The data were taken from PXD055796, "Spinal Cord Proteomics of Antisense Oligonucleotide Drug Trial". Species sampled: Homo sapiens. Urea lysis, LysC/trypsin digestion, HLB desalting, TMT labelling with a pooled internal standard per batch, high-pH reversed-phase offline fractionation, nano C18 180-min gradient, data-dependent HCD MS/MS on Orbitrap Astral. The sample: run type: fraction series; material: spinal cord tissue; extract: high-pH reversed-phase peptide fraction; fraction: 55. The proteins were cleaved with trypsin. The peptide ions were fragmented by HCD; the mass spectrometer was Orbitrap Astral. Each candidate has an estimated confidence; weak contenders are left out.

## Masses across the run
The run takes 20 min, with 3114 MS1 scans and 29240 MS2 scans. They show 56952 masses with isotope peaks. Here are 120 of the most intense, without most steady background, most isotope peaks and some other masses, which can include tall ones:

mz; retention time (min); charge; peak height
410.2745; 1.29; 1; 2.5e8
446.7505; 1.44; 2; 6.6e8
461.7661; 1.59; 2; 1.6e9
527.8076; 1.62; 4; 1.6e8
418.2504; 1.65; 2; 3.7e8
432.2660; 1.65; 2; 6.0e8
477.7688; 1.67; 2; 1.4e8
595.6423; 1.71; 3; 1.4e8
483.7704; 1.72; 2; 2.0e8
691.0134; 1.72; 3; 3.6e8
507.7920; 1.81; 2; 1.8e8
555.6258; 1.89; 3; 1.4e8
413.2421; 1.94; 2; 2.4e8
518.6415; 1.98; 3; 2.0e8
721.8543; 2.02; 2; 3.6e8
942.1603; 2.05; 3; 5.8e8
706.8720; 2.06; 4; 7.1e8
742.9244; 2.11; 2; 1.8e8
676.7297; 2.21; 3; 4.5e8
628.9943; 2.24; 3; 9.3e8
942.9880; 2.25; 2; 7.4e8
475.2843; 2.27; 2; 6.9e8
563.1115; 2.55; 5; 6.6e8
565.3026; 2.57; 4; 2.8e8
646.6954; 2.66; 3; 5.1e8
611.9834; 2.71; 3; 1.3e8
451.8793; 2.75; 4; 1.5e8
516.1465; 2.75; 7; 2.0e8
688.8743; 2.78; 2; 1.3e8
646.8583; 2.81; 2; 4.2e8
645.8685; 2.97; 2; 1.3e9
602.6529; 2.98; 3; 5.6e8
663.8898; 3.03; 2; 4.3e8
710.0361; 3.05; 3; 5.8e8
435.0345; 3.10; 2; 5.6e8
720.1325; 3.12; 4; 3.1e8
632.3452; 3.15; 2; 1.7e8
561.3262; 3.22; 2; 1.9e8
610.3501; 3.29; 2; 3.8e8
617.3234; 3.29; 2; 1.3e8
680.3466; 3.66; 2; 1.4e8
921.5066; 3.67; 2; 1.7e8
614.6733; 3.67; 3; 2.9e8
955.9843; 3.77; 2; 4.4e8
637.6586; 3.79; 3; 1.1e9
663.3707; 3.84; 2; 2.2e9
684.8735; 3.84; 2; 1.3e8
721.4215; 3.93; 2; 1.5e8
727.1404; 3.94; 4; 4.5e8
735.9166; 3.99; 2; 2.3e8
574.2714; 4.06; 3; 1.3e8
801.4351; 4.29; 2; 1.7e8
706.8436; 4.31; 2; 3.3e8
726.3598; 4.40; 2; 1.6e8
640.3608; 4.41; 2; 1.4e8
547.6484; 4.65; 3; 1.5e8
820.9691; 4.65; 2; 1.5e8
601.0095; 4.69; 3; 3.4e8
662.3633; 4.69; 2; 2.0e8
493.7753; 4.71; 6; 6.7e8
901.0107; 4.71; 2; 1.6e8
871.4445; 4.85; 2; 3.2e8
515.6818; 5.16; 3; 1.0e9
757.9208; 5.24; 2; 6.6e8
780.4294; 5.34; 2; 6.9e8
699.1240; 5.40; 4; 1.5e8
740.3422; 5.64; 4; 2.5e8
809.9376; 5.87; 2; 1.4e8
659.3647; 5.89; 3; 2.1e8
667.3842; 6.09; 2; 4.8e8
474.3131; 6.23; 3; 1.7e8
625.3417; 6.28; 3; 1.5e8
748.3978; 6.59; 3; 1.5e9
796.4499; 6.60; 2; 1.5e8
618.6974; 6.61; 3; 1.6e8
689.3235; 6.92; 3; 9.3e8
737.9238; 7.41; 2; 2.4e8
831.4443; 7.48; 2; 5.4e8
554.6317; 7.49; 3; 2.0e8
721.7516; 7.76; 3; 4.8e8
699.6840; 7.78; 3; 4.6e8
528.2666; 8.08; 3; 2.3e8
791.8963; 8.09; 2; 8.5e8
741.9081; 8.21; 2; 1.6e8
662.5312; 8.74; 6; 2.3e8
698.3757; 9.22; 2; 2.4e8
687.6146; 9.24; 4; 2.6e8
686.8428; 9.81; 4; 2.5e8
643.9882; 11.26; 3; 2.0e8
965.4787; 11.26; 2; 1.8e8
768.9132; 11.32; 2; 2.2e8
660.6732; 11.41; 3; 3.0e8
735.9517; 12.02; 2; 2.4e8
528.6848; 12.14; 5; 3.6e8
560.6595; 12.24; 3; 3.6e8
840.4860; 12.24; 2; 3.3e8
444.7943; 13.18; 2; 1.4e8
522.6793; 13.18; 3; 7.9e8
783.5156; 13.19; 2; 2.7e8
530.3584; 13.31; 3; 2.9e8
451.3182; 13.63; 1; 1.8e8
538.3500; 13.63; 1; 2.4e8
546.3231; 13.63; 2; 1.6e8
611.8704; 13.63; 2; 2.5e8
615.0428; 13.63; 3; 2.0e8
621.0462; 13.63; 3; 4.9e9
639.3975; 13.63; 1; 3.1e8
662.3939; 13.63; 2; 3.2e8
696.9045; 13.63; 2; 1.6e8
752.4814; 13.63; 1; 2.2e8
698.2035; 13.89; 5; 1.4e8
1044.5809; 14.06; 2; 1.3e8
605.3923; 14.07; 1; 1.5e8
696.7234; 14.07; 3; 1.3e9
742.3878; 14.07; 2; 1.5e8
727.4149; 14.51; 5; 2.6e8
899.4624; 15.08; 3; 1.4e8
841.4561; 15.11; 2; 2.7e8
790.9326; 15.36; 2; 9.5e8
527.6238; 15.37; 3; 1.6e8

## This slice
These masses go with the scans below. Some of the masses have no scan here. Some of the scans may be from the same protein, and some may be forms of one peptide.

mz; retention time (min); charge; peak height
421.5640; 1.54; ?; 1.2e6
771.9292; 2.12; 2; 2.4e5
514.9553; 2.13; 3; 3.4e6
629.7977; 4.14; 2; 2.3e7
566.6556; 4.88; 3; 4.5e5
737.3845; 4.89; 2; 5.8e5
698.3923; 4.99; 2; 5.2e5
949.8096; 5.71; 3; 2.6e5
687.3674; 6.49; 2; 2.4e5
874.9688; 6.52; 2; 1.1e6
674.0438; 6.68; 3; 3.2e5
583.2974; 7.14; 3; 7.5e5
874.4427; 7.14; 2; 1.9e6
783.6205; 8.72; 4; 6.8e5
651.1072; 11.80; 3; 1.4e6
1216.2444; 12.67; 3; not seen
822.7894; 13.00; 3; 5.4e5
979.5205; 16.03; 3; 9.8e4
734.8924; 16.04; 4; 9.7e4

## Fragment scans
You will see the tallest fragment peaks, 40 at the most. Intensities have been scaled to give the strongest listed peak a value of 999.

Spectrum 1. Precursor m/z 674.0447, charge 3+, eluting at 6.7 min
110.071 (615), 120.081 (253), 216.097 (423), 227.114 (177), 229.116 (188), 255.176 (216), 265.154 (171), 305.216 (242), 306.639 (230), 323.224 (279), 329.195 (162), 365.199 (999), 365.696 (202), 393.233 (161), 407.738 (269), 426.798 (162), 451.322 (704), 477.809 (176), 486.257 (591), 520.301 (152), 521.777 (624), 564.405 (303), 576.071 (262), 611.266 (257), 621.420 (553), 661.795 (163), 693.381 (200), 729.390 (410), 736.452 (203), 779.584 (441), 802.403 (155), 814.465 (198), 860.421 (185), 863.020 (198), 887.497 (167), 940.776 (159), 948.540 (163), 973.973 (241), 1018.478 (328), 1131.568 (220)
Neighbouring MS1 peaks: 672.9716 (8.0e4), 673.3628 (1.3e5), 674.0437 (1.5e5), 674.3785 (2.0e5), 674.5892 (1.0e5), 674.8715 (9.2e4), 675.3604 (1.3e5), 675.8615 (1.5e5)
Peptide call: (tmtpro)-HSEALEALEN(deam)GIK(tmtpro)
How sure: 90%
From: FERM, ARHGEF and pleckstrin domain-containing protein 1 (FARP1, Q9Y4F1)
Explained peaks: 451.322: y1 | 564.405: y2 | 621.420: y3 | 736.452: y4 | 265.154: b2(2+) | 729.390: b4 | 365.199: b4(2+) | 486.257: b6(2+) | 521.777: b7(2+) | 110.071: imm H | 305.216: whole tag

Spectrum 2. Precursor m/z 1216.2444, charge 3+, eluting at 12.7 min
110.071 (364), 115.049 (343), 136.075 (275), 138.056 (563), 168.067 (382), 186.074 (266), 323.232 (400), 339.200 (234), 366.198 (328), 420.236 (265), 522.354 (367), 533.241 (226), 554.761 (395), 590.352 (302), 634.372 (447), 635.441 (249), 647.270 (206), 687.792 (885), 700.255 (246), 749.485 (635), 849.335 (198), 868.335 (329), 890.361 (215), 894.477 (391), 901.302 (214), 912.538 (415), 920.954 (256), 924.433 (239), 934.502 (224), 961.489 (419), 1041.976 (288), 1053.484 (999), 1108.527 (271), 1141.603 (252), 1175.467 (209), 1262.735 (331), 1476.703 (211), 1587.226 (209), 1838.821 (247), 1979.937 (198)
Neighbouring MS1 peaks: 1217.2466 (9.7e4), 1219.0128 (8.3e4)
Peptide call: (tmtpro)-TLDPDDM(ox)VYC(cam)GIYDNALDNDNYNLAK(tmtpro)
How sure: 90%
From: Glycogen debranching enzyme (AGL, P35573)
Explained peaks: 522.354: y2 | 635.441: y3 | 749.485: y4 | 912.538: y5 | 1141.603: y7 | 634.372: b3 | 961.489: b6 | 1108.527: b7 | 136.075: imm Y

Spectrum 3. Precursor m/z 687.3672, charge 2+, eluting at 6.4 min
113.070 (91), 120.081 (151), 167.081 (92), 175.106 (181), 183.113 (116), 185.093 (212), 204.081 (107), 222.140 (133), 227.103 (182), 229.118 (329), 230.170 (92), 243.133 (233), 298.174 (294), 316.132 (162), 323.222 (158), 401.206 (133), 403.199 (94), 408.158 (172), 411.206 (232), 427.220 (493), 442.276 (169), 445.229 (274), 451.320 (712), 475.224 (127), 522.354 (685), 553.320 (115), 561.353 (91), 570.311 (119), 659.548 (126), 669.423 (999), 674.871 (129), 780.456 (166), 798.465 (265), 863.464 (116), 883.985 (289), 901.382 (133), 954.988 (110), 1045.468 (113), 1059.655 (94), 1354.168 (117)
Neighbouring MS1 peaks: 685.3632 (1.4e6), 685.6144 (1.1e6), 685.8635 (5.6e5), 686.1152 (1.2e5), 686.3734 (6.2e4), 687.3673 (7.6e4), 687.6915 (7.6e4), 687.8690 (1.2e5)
Peptide call: TTLEMEFAK(tmtpro)
How sure: 99%
From: Rho GTPase-activating protein 45 (ARHGAP45, Q92619)
Explained peaks: 451.320: y1 | 522.354: y2 | 669.423: y3 | 798.465: y4 | 445.229: b4 | 780.456: y4-H2O | 185.093: b2-H2O | 298.174: b3-H2O | 427.220: b4-H2O | 175.106: a2 | 243.133: int. LE | 408.158: int. MEF | 120.081: imm F

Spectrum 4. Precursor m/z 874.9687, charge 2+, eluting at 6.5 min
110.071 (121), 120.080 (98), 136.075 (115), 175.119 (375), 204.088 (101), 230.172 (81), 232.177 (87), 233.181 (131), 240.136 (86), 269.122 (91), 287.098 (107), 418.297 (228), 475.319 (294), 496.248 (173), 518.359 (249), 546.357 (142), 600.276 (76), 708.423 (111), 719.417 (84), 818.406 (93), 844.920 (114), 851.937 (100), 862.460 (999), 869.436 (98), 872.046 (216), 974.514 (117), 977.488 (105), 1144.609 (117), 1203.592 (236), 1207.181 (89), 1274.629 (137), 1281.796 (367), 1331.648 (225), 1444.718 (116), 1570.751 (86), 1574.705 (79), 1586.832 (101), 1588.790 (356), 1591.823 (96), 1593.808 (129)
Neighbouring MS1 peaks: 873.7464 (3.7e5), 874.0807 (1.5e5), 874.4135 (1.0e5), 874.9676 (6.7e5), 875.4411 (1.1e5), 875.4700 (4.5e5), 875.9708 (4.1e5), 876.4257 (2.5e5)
Peptide call: (tmtpro)-LGAPEN(deam)SGISTLER
How sure: 99%
From: FERM, ARHGEF and pleckstrin domain-containing protein 1 (FARP1, Q9Y4F1)
Explained peaks: 175.119: y1 | 862.460: y8 | 977.488: y9 | 1203.592: y11 | 1274.629: y12 | 1331.648: y13 | 418.297: b1 | 475.319: b2 | 546.357: b3 | 974.514: b7 | 1144.609: b9 | 518.359: a3

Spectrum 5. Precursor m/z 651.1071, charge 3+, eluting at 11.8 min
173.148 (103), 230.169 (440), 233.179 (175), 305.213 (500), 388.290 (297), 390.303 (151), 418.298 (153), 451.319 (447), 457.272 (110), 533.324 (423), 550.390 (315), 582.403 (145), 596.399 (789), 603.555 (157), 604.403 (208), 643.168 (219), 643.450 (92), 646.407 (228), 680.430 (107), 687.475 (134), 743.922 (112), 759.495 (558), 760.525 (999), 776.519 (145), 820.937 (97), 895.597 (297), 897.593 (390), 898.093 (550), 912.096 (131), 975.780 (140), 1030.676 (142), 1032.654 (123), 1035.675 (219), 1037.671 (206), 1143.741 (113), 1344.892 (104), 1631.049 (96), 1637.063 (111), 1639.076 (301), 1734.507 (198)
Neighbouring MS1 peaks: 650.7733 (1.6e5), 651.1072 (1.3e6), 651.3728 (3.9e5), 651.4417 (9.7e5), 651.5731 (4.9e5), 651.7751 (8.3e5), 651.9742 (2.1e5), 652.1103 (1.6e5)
Peptide call: (tmtpro)-LDLLK(tmtpro)PIVK(tmtpro)
How sure: 99%
From: FERM, ARHGEF and pleckstrin domain-containing protein 1 (FARP1, Q9Y4F1)
Explained peaks: 451.319: y1 | 550.390: y2 | 760.525: y4 | 418.298: b1 | 533.324: b2 | 646.407: b3 | 759.495: b4 | 596.399: b5(2+) | 390.303: a1 | 305.213: whole tag

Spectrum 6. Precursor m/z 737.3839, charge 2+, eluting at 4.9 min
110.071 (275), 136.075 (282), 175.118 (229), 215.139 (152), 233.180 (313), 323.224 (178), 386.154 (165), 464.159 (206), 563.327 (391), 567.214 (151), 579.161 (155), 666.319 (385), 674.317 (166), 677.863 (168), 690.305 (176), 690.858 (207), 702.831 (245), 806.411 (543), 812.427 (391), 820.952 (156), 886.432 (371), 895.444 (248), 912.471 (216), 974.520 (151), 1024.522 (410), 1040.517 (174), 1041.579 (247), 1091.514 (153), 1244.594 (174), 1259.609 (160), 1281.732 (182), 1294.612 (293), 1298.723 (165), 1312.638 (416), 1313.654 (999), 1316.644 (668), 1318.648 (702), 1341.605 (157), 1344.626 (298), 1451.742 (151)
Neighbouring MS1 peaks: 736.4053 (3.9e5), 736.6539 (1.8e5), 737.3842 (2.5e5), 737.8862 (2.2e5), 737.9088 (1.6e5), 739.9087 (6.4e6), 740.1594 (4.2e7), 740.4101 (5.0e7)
Peptide call: (tmtpro)-EQGYELQFR
How sure: 75%
Alternatives: none of these, probability 25%
From: Glycogen debranching enzyme (AGL, P35573), if the peptide is right
Explained peaks: 175.118: y1 | 563.327: y4 | 1040.517: y8 | 1024.522: b6 | 136.075: imm Y

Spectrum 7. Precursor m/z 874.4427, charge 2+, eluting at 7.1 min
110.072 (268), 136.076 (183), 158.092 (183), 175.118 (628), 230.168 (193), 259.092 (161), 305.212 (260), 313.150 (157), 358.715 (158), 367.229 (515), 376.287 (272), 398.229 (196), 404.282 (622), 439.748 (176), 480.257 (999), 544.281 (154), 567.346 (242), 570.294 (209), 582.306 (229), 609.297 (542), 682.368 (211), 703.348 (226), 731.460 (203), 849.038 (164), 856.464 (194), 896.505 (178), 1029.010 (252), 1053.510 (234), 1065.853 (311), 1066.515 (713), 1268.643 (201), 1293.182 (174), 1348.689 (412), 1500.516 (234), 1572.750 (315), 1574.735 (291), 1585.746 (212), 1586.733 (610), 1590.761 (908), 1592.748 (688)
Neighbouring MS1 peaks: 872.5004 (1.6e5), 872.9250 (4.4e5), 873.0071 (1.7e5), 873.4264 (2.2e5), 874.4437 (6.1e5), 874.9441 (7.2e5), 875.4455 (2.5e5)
Peptide call: (tmtpro)-VYDITNEESFAR
How sure: 99%
From: Ras-related protein Rab-5A (RAB5A, P20339)
Explained peaks: 175.118: y1 | 480.257: y4 | 609.297: y5 | 1066.515: y9 | 404.282: b1 | 567.346: b2 | 682.368: b3 | 896.505: b5 | 1268.643: b8 | 158.092: y1-NH3 | 376.287: a1 | 136.076: imm Y | 305.212: whole tag

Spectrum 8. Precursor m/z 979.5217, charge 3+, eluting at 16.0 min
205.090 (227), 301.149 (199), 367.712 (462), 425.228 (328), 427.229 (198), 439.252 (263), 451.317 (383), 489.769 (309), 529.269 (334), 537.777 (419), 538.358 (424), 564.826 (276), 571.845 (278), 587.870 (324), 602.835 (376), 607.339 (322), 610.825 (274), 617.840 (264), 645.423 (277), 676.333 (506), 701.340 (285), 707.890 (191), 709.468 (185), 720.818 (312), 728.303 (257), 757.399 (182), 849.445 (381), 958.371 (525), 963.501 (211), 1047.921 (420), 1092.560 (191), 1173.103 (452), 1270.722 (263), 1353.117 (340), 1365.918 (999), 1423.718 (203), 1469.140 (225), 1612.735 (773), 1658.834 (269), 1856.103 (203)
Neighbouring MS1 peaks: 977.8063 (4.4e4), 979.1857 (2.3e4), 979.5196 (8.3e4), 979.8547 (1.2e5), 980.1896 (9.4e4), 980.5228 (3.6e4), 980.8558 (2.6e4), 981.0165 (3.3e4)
Peptide call: (tmtpro)-VAMQDATAQMAMLQFISSGLSK(tmtpro)
How sure: 90%
From: Aconitate hydratase, mitochondrial (ACO2, Q99798)
Explained peaks: 451.317: y1 | 538.358: y2 | 571.845: y8(2+) | 1270.722: y9 | 849.445: b5 | 1092.560: b8

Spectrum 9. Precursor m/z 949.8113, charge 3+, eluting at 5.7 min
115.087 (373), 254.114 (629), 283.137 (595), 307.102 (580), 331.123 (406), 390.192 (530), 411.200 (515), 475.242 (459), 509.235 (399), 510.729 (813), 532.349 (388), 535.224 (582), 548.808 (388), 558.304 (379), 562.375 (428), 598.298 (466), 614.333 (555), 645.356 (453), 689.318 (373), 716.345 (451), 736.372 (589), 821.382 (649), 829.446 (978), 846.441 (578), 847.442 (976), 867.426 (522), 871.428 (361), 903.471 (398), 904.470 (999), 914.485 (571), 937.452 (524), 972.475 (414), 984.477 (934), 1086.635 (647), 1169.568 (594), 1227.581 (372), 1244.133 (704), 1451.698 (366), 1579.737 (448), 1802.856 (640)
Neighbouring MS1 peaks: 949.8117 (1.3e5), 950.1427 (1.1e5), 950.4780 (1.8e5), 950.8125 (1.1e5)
Peptide call: (tmtpro)-GDP(ox)GSLGPLGPQGPQGQP(ox)GEAGPVGER
How sure: 35%
Alternatives: none of these, probability 65%
From: Scavenger receptor class A member 3 (SCARA3, Q6AZY7), if the peptide is right
Explained peaks: 614.333: y6 | 871.428: y9 | 984.477: y10 | 1169.568: y12 | 1451.698: y15 | 1579.737: y16 | 867.426: y18(2+) | 972.475: y20(2+) | 847.442: b6 | 904.470: b7 | 689.318: y14-NH3(2+) | 716.345: b5-H2O | 829.446: b6-H2O | 411.200: int. QGPQ

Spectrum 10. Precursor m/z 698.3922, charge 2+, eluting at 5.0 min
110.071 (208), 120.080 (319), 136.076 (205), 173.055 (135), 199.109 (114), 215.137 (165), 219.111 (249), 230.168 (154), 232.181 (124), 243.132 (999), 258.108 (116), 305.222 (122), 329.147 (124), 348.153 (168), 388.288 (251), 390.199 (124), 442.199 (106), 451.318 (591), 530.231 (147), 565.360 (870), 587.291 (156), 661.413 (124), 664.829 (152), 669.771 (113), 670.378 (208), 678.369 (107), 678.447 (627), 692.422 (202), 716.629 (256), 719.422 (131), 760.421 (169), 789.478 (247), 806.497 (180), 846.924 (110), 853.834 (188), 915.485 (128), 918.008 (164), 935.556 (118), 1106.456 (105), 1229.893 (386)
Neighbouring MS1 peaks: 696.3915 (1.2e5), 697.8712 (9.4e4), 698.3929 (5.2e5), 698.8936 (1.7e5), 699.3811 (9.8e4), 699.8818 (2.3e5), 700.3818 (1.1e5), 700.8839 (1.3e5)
Peptide call: IEFAEQINK(tmtpro)
How sure: 99%
From: Pinin (PNN, Q9H307)
Explained peaks: 451.318: y1 | 565.360: y2 | 678.447: y3 | 806.497: y4 | 243.132: b2 | 390.199: b3 | 661.413: y3-NH3 | 789.478: y4-NH3 | 215.137: a2 | 219.111: int. FA | 258.108: int. EQ | 348.153: int. EFA | 120.080: imm F

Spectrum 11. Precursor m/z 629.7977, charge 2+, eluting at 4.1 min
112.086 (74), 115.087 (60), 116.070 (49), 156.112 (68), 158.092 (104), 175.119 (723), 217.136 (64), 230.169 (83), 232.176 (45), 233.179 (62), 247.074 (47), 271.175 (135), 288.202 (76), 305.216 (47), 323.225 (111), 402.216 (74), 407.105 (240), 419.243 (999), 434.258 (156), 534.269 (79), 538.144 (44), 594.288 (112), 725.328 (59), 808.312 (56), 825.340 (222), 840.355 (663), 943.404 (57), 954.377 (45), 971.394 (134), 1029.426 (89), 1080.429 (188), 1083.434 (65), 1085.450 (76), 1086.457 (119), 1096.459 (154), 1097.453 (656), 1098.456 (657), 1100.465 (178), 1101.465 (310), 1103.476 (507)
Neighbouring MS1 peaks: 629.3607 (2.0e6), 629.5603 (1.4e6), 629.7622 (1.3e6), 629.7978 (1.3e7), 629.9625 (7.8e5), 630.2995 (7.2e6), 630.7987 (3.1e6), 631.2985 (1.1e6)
Peptide call: (tmtpro)-EC(cam)MDMLR
How sure: 99%
From: Glutaminase kidney isoform, mitochondrial (GLS, O94925)
Explained peaks: 175.119: y1 | 288.202: y2 | 419.243: y3 | 534.269: y4 | 825.340: y6 | 434.258: b1 | 594.288: b2 | 725.328: b3 | 840.355: b4 | 971.394: b5 | 158.092: y1-NH3 | 271.175: y2-NH3 | 402.216: y3-NH3 | 808.312: y6-NH3 | 943.404: a5 | 247.074: int. MD | 407.105: int. C(cam)MD | 538.144: int. C(cam)MDM | 112.086: imm R-NH3 | 305.216: whole tag

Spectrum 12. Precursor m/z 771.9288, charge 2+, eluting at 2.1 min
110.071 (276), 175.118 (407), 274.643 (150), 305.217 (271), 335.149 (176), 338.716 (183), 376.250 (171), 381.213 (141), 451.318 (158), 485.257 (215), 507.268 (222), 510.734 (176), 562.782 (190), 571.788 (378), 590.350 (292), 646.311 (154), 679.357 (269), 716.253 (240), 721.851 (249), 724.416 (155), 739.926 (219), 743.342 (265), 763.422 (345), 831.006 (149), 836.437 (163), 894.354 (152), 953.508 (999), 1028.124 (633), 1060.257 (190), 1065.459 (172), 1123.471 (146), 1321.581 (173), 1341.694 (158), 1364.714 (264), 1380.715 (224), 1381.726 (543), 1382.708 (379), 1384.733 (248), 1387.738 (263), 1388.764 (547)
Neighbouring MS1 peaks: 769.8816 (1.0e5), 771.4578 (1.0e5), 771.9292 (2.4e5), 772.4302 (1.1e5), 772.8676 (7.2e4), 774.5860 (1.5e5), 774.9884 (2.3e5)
Peptide call: (tmtpro)-AVDTQHGEILR
How sure: 98%
From: Scavenger receptor class A member 3 (SCARA3, Q6AZY7)
Explained peaks: 175.118: y1 | 724.416: y6 | 953.508: y8 | 376.250: b1 | 590.350: b3 | 507.268: b7(2+) | 571.788: b8(2+) | 562.782: b8-H2O(2+) | 763.422: precursor-NH3(2+) | 110.071: imm H

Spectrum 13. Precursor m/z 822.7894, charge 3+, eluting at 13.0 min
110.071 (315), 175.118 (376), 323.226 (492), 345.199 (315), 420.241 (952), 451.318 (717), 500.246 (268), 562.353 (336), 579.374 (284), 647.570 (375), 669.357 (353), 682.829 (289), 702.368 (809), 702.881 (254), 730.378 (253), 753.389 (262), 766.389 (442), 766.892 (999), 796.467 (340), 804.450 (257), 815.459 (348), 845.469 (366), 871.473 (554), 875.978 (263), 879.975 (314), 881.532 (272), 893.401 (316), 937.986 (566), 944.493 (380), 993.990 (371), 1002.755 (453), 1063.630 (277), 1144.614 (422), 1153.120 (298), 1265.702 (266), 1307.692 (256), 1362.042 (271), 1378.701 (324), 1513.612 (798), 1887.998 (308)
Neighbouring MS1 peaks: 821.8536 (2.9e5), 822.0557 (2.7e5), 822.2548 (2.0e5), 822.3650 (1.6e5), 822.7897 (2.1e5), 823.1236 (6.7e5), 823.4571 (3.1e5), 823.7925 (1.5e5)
Peptide call: (tmtpro)-DIRDLLEEDELLEQK(tmtpro)
How sure: 99%
From: Tyrosine-protein phosphatase non-receptor type 23 (PTPN23, Q9H3S7)
Explained peaks: 451.318: y1 | 579.374: y2 | 1063.630: y6 | 1307.692: y8 | 420.241: b1 | 804.450: b4 | 702.368: b9(2+) | 766.892: b10(2+) | 879.975: b12(2+) | 1887.998: b13 | 944.493: b13(2+) | 562.353: y2-NH3 | 871.473: b12-NH3(2+)

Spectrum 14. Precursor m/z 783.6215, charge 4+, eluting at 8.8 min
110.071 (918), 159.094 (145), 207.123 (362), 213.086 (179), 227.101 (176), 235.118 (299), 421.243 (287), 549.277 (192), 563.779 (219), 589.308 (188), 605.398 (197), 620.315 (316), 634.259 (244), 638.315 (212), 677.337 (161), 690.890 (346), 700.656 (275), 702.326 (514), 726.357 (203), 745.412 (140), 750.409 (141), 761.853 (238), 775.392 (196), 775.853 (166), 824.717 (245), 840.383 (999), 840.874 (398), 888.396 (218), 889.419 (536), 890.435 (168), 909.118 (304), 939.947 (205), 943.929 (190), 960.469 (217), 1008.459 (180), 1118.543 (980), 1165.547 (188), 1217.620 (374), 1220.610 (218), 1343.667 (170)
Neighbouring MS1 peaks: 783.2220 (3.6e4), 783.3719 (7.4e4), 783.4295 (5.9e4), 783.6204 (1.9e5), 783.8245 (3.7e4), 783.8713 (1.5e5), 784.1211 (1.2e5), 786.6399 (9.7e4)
Peptide call: (tmtpro)-DQEPDVHYDFEPHVSANAWSPVMR picked at isotope +1
How sure: 90%
From: Rho GTPase-activating protein 45 (ARHGAP45, Q92619)
Explained peaks: 589.308: y5 | 775.392: y6 | 960.469: y8 | 1118.543: y10 | 1217.620: y11 | 726.357: y13(2+) | 677.337: b3 | 889.419: b5 | 702.326: b9(2+) | 775.853: b10(2+) | 840.383: b11(2+) | 700.656: b15(3+) | 207.123: int. PH-CO | 213.086: int. PD | 227.101: int. EP | 235.118: int. PH | 110.071: imm H | 159.094: imm W

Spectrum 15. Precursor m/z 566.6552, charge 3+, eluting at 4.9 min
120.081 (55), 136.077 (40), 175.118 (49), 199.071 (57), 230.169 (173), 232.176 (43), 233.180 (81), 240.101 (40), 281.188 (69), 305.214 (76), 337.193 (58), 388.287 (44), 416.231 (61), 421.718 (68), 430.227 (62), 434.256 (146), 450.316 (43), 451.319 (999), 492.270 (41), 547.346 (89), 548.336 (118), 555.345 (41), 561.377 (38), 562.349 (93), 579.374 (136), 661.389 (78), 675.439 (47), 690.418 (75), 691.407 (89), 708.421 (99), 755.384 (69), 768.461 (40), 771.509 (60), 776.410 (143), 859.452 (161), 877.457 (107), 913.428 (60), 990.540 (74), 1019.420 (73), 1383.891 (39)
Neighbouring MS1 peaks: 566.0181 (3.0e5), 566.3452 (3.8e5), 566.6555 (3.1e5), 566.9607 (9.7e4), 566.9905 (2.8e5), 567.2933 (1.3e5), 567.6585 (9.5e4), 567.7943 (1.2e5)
Peptide call: (tmtpro)-ELNDTLEQK(tmtpro)
How sure: 99%
From: Tripartite motif-containing protein 59 (TRIM59, Q8IWR1) (or a close relative)
Explained peaks: 451.319: y1 | 579.374: y2 | 708.421: y3 | 434.256: b1 | 661.389: b3 | 776.410: b4 | 877.457: b5 | 990.540: b6 | 562.349: y2-NH3 | 859.452: b5-H2O | 305.214: whole tag

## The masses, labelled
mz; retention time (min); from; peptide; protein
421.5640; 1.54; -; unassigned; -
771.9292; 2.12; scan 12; (tmtpro)-AVDTQHGEILR; SCARA3
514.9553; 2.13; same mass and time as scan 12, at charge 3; (tmtpro)-AVDTQHGEILR; SCARA3
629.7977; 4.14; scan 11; (tmtpro)-EC(cam)MDMLR; GLS
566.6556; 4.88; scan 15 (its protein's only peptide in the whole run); (tmtpro)-ELNDTLEQK(tmtpro); TRIM59 (or a close relative) (rests on one peptide)
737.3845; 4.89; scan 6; (tmtpro)-EQGYELQFR (uncertain); AGL, if the peptide is right
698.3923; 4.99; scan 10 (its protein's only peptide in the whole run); IEFAEQINK(tmtpro); PNN (rests on one peptide)
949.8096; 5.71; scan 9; (tmtpro)-GDP(ox)GSLGPLGPQGPQGQP(ox)GEAGPVGER (only a guess); SCARA3, if the peptide is right
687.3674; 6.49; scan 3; TTLEMEFAK(tmtpro); ARHGAP45
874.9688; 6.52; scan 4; (tmtpro)-LGAPEN(deam)SGISTLER; FARP1
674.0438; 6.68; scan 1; (tmtpro)-HSEALEALEN(deam)GIK(tmtpro); FARP1
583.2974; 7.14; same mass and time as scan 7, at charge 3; (tmtpro)-VYDITNEESFAR; RAB5A
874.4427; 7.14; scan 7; (tmtpro)-VYDITNEESFAR; RAB5A
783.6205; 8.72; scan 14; (tmtpro)-DQEPDVHYDFEPHVSANAWSPVMR picked at isotope +1; ARHGAP45
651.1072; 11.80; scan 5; (tmtpro)-LDLLK(tmtpro)PIVK(tmtpro); FARP1
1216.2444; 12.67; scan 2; (tmtpro)-TLDPDDM(ox)VYC(cam)GIYDNALDNDNYNLAK(tmtpro); AGL
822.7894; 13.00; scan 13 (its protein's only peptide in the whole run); (tmtpro)-DIRDLLEEDELLEQK(tmtpro); PTPN23 (rests on one peptide)
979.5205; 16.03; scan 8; (tmtpro)-VAMQDATAQMAMLQFISSGLSK(tmtpro); ACO2
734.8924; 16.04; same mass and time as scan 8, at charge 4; (tmtpro)-VAMQDATAQMAMLQFISSGLSK(tmtpro); ACO2

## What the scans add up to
- Scans 1, 4 and 5: 3 peptides of FERM, ARHGEF and pleckstrin domain-containing protein 1 (FARP1, Q9Y4F1). These scans cover residues 14-27, 95-103 and 644-656 of its 1045 residues.
- Scans 3 and 14: 2 peptides of Rho GTPase-activating protein 45 (ARHGAP45, Q92619). These scans cover residues 307-315 and 550-573 of its 1136 residues.